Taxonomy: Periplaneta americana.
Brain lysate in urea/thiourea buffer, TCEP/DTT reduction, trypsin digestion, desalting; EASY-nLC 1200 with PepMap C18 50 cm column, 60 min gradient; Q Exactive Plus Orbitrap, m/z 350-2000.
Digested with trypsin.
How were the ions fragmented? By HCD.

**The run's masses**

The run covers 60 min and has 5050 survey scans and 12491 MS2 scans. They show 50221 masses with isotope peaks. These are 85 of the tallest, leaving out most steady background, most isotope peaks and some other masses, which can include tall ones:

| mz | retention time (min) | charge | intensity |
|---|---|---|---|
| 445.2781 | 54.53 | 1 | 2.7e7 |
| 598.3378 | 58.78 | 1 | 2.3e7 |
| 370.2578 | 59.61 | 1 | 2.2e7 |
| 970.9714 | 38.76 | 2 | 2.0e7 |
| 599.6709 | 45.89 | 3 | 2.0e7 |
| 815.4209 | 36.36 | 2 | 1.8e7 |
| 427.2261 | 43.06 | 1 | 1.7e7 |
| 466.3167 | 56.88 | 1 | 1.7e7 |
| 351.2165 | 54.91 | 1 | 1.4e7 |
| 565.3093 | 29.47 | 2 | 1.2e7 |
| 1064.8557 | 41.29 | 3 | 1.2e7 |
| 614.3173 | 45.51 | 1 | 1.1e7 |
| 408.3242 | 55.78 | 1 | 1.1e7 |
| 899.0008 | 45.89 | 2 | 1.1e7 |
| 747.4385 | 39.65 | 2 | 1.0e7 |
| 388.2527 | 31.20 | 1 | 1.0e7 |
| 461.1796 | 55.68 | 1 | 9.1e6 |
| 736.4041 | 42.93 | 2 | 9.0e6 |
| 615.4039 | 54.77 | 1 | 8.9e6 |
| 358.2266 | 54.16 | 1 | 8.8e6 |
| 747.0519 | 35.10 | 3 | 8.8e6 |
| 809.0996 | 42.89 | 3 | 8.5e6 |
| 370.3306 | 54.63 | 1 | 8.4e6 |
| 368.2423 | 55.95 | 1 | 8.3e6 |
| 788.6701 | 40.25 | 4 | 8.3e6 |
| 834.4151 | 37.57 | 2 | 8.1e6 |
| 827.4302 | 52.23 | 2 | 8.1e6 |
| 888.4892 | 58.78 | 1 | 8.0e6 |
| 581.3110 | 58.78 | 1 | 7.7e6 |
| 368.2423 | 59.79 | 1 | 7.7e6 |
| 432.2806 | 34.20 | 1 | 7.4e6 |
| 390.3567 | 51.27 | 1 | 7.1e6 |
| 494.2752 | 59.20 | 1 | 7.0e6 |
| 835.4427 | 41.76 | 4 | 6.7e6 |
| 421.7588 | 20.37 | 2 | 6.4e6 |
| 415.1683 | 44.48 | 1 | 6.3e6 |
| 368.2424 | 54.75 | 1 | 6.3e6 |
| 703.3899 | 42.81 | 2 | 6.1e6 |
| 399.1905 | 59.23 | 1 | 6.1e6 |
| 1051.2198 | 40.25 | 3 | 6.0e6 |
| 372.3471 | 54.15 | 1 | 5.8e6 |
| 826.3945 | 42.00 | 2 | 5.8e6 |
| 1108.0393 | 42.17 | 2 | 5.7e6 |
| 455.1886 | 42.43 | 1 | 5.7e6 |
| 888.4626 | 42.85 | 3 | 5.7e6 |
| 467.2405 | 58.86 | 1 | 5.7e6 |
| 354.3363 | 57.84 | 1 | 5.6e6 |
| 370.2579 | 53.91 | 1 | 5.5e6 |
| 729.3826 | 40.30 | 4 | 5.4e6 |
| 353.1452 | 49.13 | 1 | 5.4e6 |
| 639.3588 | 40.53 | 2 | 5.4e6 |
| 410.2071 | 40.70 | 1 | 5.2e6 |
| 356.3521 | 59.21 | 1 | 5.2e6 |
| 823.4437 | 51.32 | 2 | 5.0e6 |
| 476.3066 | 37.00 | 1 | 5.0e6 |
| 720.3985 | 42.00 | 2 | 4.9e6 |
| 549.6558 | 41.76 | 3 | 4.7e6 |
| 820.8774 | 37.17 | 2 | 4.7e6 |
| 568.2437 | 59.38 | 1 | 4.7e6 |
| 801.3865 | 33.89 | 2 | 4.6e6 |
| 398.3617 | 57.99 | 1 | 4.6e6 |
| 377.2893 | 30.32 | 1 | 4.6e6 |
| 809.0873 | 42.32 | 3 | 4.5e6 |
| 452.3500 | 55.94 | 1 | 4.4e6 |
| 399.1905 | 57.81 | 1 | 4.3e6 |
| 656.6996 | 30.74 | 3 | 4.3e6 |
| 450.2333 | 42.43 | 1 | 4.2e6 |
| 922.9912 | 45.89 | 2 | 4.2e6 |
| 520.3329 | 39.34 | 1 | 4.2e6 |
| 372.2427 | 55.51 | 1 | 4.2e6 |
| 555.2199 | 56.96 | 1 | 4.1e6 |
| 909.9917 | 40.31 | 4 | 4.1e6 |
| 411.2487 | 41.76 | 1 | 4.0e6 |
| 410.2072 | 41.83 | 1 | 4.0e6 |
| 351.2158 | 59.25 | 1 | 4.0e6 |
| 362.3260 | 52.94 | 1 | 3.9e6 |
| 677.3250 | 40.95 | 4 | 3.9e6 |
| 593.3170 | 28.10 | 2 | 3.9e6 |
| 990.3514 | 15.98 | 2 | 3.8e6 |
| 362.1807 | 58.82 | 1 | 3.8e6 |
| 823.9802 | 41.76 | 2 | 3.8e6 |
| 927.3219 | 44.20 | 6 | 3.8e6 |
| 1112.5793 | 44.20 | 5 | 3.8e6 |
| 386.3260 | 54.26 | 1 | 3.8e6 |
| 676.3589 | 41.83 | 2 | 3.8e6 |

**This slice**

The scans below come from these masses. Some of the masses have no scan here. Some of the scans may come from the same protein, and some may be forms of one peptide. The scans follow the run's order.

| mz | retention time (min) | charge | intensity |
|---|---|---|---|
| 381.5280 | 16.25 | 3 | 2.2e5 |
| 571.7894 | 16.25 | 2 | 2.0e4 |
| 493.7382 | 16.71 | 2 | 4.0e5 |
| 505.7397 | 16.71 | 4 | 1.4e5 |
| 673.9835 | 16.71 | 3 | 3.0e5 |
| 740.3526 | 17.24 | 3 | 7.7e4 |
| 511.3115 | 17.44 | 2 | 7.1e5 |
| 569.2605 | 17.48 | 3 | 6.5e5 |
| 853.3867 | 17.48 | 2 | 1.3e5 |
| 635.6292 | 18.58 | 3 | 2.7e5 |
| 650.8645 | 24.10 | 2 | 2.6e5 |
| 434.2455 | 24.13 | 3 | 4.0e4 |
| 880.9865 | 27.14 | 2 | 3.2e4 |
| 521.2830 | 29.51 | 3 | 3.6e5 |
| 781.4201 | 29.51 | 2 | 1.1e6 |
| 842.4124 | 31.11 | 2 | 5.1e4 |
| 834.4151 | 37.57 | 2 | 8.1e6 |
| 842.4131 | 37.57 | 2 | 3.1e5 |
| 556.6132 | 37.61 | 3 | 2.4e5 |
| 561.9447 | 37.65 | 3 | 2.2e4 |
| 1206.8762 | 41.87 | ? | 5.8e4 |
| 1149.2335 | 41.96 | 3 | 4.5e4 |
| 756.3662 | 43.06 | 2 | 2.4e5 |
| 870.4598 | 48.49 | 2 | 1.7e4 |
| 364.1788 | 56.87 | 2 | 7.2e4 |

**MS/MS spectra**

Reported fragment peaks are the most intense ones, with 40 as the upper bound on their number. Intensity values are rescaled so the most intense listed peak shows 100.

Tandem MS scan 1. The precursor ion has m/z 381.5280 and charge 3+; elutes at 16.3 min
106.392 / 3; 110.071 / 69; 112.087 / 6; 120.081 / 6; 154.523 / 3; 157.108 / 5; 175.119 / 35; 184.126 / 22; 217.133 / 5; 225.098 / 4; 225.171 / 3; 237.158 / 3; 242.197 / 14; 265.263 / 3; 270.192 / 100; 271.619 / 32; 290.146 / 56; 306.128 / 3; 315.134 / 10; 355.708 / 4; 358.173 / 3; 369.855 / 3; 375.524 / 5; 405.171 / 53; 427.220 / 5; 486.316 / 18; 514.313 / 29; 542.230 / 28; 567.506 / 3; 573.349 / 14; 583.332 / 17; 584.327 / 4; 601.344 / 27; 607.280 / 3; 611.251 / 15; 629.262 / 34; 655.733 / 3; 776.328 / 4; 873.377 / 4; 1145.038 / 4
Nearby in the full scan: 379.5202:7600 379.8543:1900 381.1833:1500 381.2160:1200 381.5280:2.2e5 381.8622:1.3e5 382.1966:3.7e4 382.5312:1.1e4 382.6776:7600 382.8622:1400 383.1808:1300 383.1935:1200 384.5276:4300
Best match: RIPFSHDDR 99%
Protein: arginine kinase (Argk, A1KY39)
Interpreted peaks: 110.071 = immonium H; 112.087 = immonium R-NH3; 120.081 = immonium F; 157.108 = y1-H2O; 175.119 = y1; 184.126 = b3 2+; 225.098 = internal SH; 242.197 = a2; 270.192 = b2; 271.619 = y4 2+; 290.146 = y2; 306.128 = y5-H2O 2+; 315.134 = y5 2+; 375.524 = p-H2O 3+; 405.171 = y3; 427.220 = b7 2+; 486.316 = a4; 514.313 = b4; 542.230 = y4; 573.349 = a5; 583.332 = b5-H2O; 601.344 = b5; 611.251 = y5-H2O; 629.262 = y5; 776.328 = y6; 873.377 = y7

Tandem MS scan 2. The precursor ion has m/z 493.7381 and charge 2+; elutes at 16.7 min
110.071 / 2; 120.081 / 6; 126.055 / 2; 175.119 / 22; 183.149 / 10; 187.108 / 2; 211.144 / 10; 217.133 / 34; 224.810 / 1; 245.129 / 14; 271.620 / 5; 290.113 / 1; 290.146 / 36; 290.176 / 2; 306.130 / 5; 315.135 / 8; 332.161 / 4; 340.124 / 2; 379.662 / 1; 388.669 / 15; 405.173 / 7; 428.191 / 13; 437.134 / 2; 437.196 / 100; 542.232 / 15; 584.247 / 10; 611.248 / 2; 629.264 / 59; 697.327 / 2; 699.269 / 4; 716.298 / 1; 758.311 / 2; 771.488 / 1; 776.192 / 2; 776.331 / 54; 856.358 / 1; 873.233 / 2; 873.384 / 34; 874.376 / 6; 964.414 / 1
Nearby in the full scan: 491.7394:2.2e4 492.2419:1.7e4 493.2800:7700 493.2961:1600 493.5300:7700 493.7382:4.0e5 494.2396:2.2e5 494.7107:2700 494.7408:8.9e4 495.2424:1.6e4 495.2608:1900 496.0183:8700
Against scan 1, this peptide measures about 156.10 Da lighter. Recurring here: scan 1's y2, y3, y4, y4 2+, y5, y5 2+, y6 and y7.
Best match: IPFSHDDR 99%
Protein: arginine kinase (Argk, A1KY39)
Interpreted peaks: 110.071 = immonium H; 120.081 = immonium F; 175.119 = y1; 183.149 = a2; 211.144 = b2; 217.133 = internal PF-CO; 245.129 = internal PF; 271.620 = y4 2+; 290.146 = y2; 306.130 = y5-H2O 2+; 315.135 = y5 2+; 332.161 = internal PFS; 340.124 = internal SHD; 379.662 = y6-H2O 2+; 388.669 = y6 2+; 405.173 = y3; 428.191 = y7-H2O 2+; 437.196 = y7 2+; 542.232 = y4; 584.247 = internal PFSHD; 611.248 = y5-H2O; 629.264 = y5; 697.327 = b6; 699.269 = internal PFSHDD; 776.331 = y6; 856.358 = y7-NH3; 873.384 = y7

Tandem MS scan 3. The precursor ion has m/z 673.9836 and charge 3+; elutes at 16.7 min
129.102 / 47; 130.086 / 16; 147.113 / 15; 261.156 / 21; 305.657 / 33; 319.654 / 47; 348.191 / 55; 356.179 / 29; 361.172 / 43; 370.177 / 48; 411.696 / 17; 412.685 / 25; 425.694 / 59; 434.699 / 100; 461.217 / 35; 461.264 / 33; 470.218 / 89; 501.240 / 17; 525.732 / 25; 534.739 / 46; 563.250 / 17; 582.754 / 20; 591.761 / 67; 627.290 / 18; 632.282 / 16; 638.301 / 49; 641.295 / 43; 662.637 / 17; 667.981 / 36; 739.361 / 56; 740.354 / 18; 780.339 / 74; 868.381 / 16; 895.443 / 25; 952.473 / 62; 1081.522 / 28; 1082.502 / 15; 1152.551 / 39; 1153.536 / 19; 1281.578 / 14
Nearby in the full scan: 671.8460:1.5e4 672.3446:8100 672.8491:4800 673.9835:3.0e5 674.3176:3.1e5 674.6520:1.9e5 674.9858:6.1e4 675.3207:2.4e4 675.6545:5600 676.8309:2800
Best match: GTRGEHTEAEGGVYDISNK 99%
Protein: arginine kinase (Argk, A1KY39)
Interpreted peaks: 129.102 = y1-H2O; 130.086 = y1-NH3; 147.113 = y1; 261.156 = y2; 319.654 = b6 2+; 348.191 = y3; 361.172 = b7-H2O 2+; 370.177 = b7 2+; 425.694 = b8-H2O 2+; 434.699 = b8 2+; 461.217 = b9-H2O 2+; 470.218 = b9 2+; 501.240 = b5; 525.732 = b10-H2O 2+; 534.739 = b10 2+; 563.250 = b11 2+; 582.754 = b12-H2O 2+; 591.761 = b12 2+; 638.301 = b6; 641.295 = b13 2+; 667.981 = p-H2O 3+; 780.339 = b15 2+; 895.443 = y8; 952.473 = y9; 1081.522 = y10; 1152.551 = y11; 1281.578 = b13

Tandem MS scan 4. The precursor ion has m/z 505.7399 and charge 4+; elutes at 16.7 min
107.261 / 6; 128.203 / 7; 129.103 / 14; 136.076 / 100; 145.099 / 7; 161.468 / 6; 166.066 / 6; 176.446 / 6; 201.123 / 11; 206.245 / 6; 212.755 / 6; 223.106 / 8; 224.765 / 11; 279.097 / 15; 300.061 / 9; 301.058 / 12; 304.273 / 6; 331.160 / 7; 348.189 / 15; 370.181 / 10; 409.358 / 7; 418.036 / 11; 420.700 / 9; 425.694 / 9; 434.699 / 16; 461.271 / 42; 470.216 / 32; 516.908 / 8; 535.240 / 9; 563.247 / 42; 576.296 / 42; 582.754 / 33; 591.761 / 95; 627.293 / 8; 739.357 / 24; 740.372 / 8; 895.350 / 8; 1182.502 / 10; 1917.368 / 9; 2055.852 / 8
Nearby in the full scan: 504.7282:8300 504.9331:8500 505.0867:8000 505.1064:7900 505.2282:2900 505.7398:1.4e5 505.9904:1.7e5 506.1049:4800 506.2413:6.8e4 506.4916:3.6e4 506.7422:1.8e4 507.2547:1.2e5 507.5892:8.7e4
Same neutral mass as scan 3, at another charge and at about the same time. Shared peaks include that scan's b7 2+, b8 2+, b9 2+, b11 2+, b12 2+ and y3.
Best match: GTRGEHTEAEGGVYDISNK 90%
Protein: arginine kinase (Argk, A1KY39)
Interpreted peaks: 129.103 = y1-H2O; 136.076 = immonium Y; 201.123 = internal IS; 279.097 = internal YD; 331.160 = y3-NH3; 348.189 = y3; 370.181 = b7 2+; 425.694 = b8-H2O 2+; 434.699 = b8 2+; 461.271 = y4; 470.216 = b9 2+; 563.247 = b11 2+; 576.296 = y5; 582.754 = b12-H2O 2+; 591.761 = b12 2+; 739.357 = b7; 1182.502 = b12

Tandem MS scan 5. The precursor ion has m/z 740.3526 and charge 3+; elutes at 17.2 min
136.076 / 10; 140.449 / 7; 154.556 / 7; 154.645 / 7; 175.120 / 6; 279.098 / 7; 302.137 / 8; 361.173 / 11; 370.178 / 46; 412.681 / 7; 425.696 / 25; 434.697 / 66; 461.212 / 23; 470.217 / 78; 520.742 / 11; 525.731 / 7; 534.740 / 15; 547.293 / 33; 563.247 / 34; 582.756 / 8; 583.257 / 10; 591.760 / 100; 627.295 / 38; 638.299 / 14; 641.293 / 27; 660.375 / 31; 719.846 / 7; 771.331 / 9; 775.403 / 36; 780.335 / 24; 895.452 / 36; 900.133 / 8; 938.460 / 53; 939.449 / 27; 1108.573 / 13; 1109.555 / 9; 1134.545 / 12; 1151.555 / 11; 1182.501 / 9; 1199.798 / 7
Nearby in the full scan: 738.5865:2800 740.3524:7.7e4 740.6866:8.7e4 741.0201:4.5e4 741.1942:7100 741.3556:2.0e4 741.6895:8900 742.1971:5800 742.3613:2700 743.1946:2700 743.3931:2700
Compared with scan 4, this peptide measures about 199.11 Da heavier. The peaks in common include scan 4's b7 2+, b8 2+, b9 2+, b11 2+, b12 and b12 2+. Shifted by that mass: scan 4's y3 to 547.293 (y4 here), y4 to 660.375 (y5 here), y5 to 775.403 (y6 here).
Best match: GTRGEHTEAEGGVYDISNK[+43.0058]R 90%
Protein: arginine kinase (Argk, A1KY39)
Interpreted peaks: 136.076 = immonium Y; 175.120 = y1; 279.098 = internal YD; 361.173 = b7-H2O 2+; 370.178 = b7 2+; 425.696 = b8-H2O 2+; 434.697 = b8 2+; 461.212 = b9-H2O 2+; 470.217 = b9 2+; 525.731 = b10-H2O 2+; 534.740 = b10 2+; 547.293 = y4; 563.247 = b11 2+; 582.756 = b12-H2O 2+; 583.257 = b12-H2O 2+ isotope; 591.760 = b12 2+; 638.299 = b6; 641.293 = b13 2+; 660.375 = y5; 771.331 = b15-H2O 2+; 775.403 = y6; 780.335 = b15 2+; 938.460 = y7; 1134.545 = y10-NH3; 1182.501 = b12

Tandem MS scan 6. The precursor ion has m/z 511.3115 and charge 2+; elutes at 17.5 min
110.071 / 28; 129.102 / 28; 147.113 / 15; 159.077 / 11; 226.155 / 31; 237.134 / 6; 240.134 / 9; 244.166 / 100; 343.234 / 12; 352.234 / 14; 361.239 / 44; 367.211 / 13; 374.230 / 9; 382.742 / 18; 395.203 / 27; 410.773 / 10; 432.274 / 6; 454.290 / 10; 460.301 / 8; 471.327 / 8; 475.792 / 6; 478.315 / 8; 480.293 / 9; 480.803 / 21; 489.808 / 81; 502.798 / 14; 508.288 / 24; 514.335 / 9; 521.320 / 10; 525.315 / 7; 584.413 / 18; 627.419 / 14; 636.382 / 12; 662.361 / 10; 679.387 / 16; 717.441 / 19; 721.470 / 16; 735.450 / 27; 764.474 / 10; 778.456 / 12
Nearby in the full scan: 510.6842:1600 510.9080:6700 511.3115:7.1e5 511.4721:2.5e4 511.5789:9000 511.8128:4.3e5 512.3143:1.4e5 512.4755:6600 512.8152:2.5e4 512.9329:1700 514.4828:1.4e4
Best match: ASVHIK[+43.0058]VPK 90%
Protein: arginine kinase (Argk, A1KY39)
Interpreted peaks: 110.071 = immonium H; 129.102 = y1-H2O; 147.113 = y1; 159.077 = b2; 226.155 = y2-H2O; 237.134 = internal VH; 240.134 = b3-H2O; 244.166 = y2; 343.234 = y3; 367.211 = a4; 374.230 = y6-NH3 2+; 382.742 = y6 2+; 395.203 = b4; 432.274 = y7 2+; 475.792 = y8 2+; 480.293 = a5; 502.798 = p-NH3 2+; 508.288 = b5; 514.335 = y4; 521.320 = internal VHIK[+43.0058]; 627.419 = y5; 662.361 = b6-NH3; 679.387 = b6; 764.474 = y6; 778.456 = b7

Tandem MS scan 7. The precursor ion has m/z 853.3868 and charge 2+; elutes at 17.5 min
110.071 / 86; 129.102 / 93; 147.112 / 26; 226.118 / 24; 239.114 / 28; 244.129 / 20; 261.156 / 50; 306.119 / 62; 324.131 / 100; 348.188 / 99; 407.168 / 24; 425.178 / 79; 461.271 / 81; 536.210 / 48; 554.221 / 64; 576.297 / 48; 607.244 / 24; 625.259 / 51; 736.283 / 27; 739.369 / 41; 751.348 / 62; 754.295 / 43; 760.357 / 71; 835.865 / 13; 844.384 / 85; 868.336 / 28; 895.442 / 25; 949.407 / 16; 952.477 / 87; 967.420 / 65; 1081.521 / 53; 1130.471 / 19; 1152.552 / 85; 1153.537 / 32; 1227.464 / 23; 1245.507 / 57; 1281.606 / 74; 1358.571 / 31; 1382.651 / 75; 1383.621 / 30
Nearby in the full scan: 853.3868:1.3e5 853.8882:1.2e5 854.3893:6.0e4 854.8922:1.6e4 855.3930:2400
Relative to scan 3, the neutral mass is about 314.17 Da lighter. Shared peaks include that scan's y1, y2, y3, y8, y9, y10 and y11. Shifted by that mass: scan 3's b6 to 324.131 (b3 here), b13 to 967.420 (b10 here).
Best match: GEHTEAEGGVYDISNK 99%
Protein: arginine kinase (Argk, A1KY39)
Interpreted peaks: 110.071 = immonium H; 129.102 = y1-H2O; 147.112 = y1; 239.114 = internal HT; 244.129 = y2-NH3; 261.156 = y2; 306.119 = b3-H2O; 324.131 = b3; 348.188 = y3; 407.168 = b4-H2O; 425.178 = b4; 461.271 = y4; 536.210 = b5-H2O; 554.221 = b5; 576.297 = y5; 607.244 = b6-H2O; 625.259 = b6; 736.283 = b7-H2O; 739.369 = y6; 751.348 = y14-H2O 2+; 754.295 = b7; 760.357 = y14 2+; 844.384 = p-H2O 2+; 868.336 = b9; 895.442 = y8; 949.407 = b10-H2O; 952.477 = y9; 967.420 = b10; 1081.521 = y10; 1130.471 = b11; 1152.552 = y11; 1245.507 = b12; 1281.606 = y12; 1358.571 = b13; 1382.651 = y13

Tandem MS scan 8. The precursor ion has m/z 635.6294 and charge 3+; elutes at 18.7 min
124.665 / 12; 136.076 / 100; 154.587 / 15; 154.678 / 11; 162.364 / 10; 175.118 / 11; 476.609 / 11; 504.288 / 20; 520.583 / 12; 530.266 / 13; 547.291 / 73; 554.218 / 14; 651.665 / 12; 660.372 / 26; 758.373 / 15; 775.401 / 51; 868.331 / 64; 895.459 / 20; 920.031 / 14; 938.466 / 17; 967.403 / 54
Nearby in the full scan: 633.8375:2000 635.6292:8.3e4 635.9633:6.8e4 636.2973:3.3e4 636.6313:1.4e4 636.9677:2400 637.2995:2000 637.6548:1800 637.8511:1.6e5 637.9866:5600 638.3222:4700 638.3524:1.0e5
Best match: GEHTEAEGGVYDISNK[+43.0058]R 40%; or something else 60%
Protein: arginine kinase (Argk, A1KY39), if the peptide is right
Interpreted peaks: 136.076 = immonium Y; 175.118 = y1; 530.266 = y4-NH3; 547.291 = y4; 554.218 = b5; 660.372 = y5; 758.373 = y6-NH3; 775.401 = y6; 868.331 = b9; 938.466 = y7; 967.403 = b10

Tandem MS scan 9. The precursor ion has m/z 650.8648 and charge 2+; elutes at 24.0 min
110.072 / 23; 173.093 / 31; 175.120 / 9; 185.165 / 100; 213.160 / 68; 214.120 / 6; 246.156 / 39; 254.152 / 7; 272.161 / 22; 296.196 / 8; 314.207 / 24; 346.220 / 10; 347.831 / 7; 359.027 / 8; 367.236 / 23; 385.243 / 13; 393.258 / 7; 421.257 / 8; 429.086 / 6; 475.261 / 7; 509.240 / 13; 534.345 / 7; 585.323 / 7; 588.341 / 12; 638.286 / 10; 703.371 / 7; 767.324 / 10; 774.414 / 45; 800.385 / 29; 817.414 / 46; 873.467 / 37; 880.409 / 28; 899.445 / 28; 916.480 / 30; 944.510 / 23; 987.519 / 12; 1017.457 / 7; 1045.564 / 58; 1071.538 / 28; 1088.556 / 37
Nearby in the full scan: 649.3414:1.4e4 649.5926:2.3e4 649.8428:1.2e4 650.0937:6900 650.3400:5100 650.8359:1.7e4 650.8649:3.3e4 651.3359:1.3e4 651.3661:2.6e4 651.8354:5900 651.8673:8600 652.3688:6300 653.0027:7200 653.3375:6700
Best match: LVTAVNDIEK[+43.0058]R 90%
Protein: arginine kinase (Argk, A1KY39)
Interpreted peaks: 173.093 = internal TA; 175.120 = y1; 185.165 = a2; 213.160 = b2; 272.161 = internal VTA; 296.196 = b3-H2O; 314.207 = b3; 346.220 = y2; 367.236 = b4-H2O; 385.243 = b4; 475.261 = y3; 588.341 = y4; 703.371 = y5; 800.385 = y6-NH3; 817.414 = y6; 899.445 = y7-NH3; 916.480 = y7; 987.519 = y8; 1071.538 = y9-NH3; 1088.556 = y9

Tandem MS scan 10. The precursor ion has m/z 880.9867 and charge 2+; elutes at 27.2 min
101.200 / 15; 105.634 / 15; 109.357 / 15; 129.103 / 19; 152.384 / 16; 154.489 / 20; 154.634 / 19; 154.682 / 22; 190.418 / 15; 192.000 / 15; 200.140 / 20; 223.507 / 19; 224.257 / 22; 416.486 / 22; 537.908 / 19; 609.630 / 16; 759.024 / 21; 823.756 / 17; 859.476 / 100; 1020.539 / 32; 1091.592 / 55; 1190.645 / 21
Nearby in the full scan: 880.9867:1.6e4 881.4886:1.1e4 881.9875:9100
Best match: AKLEEVAGK[+43.0058]YNLQVR 30%; or something else 70%
Protein: arginine kinase (Argk, A1KY39), if the peptide is right
Interpreted peaks: 200.140 = b2; 1020.539 = y8; 1091.592 = y9; 1190.645 = y10

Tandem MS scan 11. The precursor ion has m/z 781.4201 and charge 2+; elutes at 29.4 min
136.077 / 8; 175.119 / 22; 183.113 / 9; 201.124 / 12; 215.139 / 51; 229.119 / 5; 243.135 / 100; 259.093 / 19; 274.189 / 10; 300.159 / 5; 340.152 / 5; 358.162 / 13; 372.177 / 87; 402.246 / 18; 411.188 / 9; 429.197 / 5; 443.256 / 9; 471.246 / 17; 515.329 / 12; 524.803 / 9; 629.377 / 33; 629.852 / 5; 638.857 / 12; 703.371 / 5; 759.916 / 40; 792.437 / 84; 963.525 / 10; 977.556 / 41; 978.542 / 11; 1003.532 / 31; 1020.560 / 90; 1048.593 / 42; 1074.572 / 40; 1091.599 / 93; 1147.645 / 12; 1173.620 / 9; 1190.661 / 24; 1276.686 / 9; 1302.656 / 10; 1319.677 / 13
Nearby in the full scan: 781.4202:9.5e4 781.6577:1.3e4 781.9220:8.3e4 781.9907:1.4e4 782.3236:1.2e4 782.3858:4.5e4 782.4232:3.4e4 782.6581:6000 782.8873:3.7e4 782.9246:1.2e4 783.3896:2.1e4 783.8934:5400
Best match: LEEVAGK[+43.0058]YNLQVR 90%
Protein: arginine kinase (Argk, A1KY39)
Interpreted peaks: 136.077 = immonium Y; 175.119 = y1; 201.124 = internal EV-CO; 215.139 = a2; 229.119 = internal EV; 243.135 = b2; 259.093 = internal EE; 274.189 = y2; 340.152 = internal EEV-H2O; 358.162 = internal EEV; 372.177 = b3; 402.246 = y3; 429.197 = internal EEVA; 471.246 = b4; 515.329 = y4; 629.377 = y5; 792.437 = y6; 1003.532 = y8-NH3; 1020.560 = y8; 1074.572 = y9-NH3; 1091.599 = y9; 1190.661 = y10

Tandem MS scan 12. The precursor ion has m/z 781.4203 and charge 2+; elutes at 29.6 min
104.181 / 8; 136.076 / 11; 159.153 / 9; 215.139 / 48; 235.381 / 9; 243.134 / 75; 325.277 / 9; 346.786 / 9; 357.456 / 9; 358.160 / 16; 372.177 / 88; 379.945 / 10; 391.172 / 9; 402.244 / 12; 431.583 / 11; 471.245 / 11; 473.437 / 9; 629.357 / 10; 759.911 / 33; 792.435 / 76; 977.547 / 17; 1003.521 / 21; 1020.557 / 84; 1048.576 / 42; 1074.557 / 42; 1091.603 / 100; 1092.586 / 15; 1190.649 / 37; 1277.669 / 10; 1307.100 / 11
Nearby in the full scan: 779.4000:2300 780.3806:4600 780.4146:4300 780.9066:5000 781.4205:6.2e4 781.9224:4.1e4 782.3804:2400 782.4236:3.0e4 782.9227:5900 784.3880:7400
Same precursor as scan 11 and at about the same time. Recurring here: that scan's b2, b3, b4, y3, y6, y8, y9 and y10.
Best match: LEEVAGK[+43.0058]YNLQVR 90%
Protein: arginine kinase (Argk, A1KY39)
Interpreted peaks: 136.076 = immonium Y; 215.139 = a2; 243.134 = b2; 358.160 = internal EEV; 372.177 = b3; 402.244 = y3; 471.245 = b4; 792.435 = y6; 1003.521 = y8-NH3; 1020.557 = y8; 1074.557 = y9-NH3; 1091.603 = y9; 1190.649 = y10

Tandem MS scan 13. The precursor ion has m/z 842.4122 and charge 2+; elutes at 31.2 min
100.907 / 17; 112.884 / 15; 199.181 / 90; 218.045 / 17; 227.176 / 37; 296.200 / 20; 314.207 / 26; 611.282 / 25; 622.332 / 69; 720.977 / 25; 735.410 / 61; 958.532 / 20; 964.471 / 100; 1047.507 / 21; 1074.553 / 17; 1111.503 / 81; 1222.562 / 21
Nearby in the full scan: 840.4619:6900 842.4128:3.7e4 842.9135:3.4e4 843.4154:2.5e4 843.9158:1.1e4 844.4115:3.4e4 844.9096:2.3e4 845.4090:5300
Best match: IISMQM[+15.9949]GGDLGQVYR 90%
Protein: arginine kinase (Argk, A1KY39)
Interpreted peaks: 199.181 = a2; 227.176 = b2; 296.200 = b3-H2O; 314.207 = b3; 611.282 = y11-H2O 2+; 622.332 = y5; 735.410 = y6; 964.471 = y9; 1111.503 = y10; 1222.562 = y11-NH3

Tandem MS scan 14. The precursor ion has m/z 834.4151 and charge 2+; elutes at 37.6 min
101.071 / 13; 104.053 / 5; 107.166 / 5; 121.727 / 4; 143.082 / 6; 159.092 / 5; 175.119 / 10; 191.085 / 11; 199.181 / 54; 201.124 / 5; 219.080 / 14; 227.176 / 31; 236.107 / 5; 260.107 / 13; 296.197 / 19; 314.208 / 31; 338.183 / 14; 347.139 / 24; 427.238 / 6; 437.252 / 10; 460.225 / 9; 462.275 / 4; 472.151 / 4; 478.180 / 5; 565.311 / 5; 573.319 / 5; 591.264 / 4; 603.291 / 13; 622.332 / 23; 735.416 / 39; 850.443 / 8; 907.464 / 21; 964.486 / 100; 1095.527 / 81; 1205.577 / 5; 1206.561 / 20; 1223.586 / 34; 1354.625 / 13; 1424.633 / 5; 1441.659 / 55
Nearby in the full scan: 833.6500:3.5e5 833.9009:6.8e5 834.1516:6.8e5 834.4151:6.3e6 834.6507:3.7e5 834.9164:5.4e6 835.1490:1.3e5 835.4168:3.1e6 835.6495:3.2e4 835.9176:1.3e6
Compared with scan 13, this peptide measures about 15.99 Da lighter. The peaks in common include scan 13's b2, b3, y5, y6 and y9. Shifted by that mass: scan 13's y10 to 1095.527.
Best match: IISMQMGGDLGQVYR 99%
Protein: arginine kinase (Argk, A1KY39)
Interpreted peaks: 101.071 = immonium Q; 104.053 = immonium M; 175.119 = y1; 191.085 = internal SM-CO; 199.181 = a2; 201.124 = internal IS; 219.080 = internal SM; 227.176 = b2; 260.107 = internal MQ; 296.197 = b3-H2O; 314.208 = b3; 338.183 = y2; 347.139 = internal SMQ; 427.238 = b4-H2O; 437.252 = y3; 460.225 = internal ISMQ; 478.180 = internal SMQM; 565.311 = y4; 603.291 = y11-H2O 2+; 622.332 = y5; 735.416 = y6; 850.443 = y7; 907.464 = y8; 964.486 = y9; 1095.527 = y10; 1205.577 = y11-H2O; 1206.561 = y11-NH3; 1223.586 = y11; 1354.625 = y12; 1424.633 = y13-NH3; 1441.659 = y13

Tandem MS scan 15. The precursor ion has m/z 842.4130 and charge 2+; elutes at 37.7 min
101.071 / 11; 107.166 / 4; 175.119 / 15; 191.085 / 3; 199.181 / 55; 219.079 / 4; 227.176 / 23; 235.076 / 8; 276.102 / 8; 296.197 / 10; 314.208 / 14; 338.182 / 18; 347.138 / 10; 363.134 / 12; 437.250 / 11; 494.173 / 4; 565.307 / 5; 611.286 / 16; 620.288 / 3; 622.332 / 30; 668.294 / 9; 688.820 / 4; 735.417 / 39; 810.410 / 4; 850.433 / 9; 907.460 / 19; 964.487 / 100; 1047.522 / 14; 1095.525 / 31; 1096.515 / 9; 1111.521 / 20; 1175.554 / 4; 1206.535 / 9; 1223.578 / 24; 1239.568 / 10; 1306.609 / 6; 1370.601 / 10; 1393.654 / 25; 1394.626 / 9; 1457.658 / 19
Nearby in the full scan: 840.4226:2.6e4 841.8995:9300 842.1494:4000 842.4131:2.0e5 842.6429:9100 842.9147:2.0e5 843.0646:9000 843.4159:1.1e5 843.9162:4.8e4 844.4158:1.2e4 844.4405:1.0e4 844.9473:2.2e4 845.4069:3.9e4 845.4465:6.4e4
The same precursor as scan 13, but 7 min later. Recurring here: scan 13's b2, b3, y5, y6, y9 and y10.
Best match: IISMQM[+15.9949]GGDLGQVYR 85%; or IISM[+15.9949]QMGGDLGQVYR 10%
The peaks do not settle the modification site.
Protein: arginine kinase (Argk, A1KY39)
Interpreted peaks (best match): 101.071 = immonium Q; 175.119 = y1; 191.085 = internal SM-CO; 199.181 = a2; 219.079 = internal SM; 227.176 = b2; 276.102 = internal QM[+15.9949]; 296.197 = b3-H2O; 314.208 = b3; 338.182 = y2; 347.138 = internal SMQ; 437.250 = y3; 494.173 = internal SMQM[+15.9949]; 565.307 = y4; 611.286 = y11-H2O 2+; 620.288 = y11 2+; 622.332 = y5; 735.417 = y6; 810.410 = p-CH4SO 2+; 850.433 = y7; 907.460 = y8; 964.487 = y9; 1047.522 = y10-CH4SO; 1111.521 = y10; 1239.568 = y11; 1370.601 = y12; 1393.654 = y13-CH4SO; 1457.658 = y13

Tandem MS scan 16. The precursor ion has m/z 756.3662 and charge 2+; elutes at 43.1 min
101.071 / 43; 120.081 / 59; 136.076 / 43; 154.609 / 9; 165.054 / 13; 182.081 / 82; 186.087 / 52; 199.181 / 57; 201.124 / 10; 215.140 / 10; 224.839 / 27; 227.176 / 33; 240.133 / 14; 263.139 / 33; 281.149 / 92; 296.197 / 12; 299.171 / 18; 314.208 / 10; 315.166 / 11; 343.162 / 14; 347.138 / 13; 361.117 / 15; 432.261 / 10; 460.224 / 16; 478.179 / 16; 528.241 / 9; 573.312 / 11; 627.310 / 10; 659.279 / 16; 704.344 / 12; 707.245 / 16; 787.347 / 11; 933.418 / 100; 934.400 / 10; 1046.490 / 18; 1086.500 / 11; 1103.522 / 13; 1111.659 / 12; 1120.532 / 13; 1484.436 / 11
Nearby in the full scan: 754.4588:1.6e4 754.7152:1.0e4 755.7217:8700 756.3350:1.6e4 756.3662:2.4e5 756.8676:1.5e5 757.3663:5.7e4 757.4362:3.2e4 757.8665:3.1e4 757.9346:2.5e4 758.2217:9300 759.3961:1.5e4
Compared with scan 14, the neutral mass is about 156.10 Da lighter. Shared peaks include that scan's b2 and b3. Shifted by that mass: scan 14's y2 to 182.081 (y1 here), y3 to 281.149 (y2 here).
Best match: IISMQMGGDLGQVY 99%
Protein: arginine kinase (Argk, A1KY39)
Interpreted peaks: 101.071 = immonium Q; 136.076 = immonium Y; 182.081 = y1; 186.087 = internal GQ; 199.181 = a2; 201.124 = internal IS; 227.176 = b2; 263.139 = y2-H2O; 281.149 = y2; 296.197 = b3-H2O; 299.171 = internal LGQ; 314.208 = b3; 343.162 = internal GGDL; 347.138 = internal SMQ; 361.117 = internal MGGD; 460.224 = internal ISMQ; 478.179 = internal SMQM; 573.312 = b5; 704.344 = b6; 933.418 = b9; 1086.500 = b11-NH3; 1103.522 = b11

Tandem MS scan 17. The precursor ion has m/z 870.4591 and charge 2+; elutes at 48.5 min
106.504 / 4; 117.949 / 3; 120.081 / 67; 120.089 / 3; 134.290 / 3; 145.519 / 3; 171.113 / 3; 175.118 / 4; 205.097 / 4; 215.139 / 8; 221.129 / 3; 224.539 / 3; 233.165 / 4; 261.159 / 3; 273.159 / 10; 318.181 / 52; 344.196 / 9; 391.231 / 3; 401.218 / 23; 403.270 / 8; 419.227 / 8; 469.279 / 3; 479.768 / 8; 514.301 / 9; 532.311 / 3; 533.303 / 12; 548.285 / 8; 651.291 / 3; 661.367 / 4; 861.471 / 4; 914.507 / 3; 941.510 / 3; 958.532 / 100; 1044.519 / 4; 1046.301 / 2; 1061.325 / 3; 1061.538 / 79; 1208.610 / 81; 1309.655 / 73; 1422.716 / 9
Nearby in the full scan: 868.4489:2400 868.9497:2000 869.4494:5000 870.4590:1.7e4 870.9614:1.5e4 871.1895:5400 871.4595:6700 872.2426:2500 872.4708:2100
Best match: LGFLTFCPTNLGTTVR 99%
Protein: arginine kinase (Argk, A1KY39)
Interpreted peaks: 120.081 = immonium F; 171.113 = b2; 175.118 = y1; 205.097 = internal GF; 215.139 = internal LT; 233.165 = internal FL-CO; 261.159 = internal FL; 318.181 = b3; 419.227 = internal GFLT; 479.768 = y9 2+; 514.301 = b5-H2O; 532.311 = b5; 533.303 = y5; 661.367 = b6-H2O; 861.471 = y8; 941.510 = y9-NH3; 958.532 = y9; 1044.519 = y10-NH3; 1061.538 = y10; 1208.610 = y11; 1309.655 = y12

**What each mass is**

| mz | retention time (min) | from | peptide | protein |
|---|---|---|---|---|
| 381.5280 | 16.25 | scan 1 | RIPFSHDDR | Argk |
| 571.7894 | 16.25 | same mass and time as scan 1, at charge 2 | RIPFSHDDR | Argk |
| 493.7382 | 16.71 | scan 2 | IPFSHDDR | Argk |
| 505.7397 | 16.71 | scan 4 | GTRGEHTEAEGGVYDISNK | Argk |
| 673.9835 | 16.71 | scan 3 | GTRGEHTEAEGGVYDISNK | Argk |
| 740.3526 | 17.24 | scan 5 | GTRGEHTEAEGGVYDISNK[+43.0058]R | Argk |
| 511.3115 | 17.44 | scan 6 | ASVHIK[+43.0058]VPK | Argk |
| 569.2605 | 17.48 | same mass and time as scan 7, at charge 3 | GEHTEAEGGVYDISNK | Argk |
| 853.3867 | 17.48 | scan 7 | GEHTEAEGGVYDISNK | Argk |
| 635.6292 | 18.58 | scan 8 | GEHTEAEGGVYDISNK[+43.0058]R (only a guess) | Argk, if the peptide is right |
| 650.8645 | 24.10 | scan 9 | LVTAVNDIEK[+43.0058]R | Argk |
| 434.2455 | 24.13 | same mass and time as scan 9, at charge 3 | LVTAVNDIEK[+43.0058]R | Argk |
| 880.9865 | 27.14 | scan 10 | AKLEEVAGK[+43.0058]YNLQVR (only a guess) | Argk, if the peptide is right |
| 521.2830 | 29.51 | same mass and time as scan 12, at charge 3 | LEEVAGK[+43.0058]YNLQVR | Argk |
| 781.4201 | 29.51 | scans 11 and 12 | LEEVAGK[+43.0058]YNLQVR | Argk |
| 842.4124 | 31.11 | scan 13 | IISMQM[+15.9949]GGDLGQVYR | Argk |
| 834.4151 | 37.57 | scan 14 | IISMQMGGDLGQVYR | Argk |
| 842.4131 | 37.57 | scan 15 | IISMQM[+15.9949]GGDLGQVYR (site uncertain) | Argk |
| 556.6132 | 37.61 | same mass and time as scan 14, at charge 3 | IISMQMGGDLGQVYR | Argk |
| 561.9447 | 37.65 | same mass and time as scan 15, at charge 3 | IISMQM[+15.9949]GGDLGQVYR (site uncertain) | Argk |
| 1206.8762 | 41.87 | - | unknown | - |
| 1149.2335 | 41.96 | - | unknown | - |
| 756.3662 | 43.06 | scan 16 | IISMQMGGDLGQVY | Argk |
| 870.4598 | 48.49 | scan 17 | LGFLTFCPTNLGTTVR | Argk |
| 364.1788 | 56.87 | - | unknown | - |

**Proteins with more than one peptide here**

- Scans 1, 2, 3, 4, 5, 6, 7, 9, 11, 12, 13, 14, 15, 16 and 17: 11 peptides of arginine kinase (Argk, A1KY39). These scans cover residues 230-244, 246-289 and 297-329 of its 356 residues. Scans 8 and 10 may belong here too.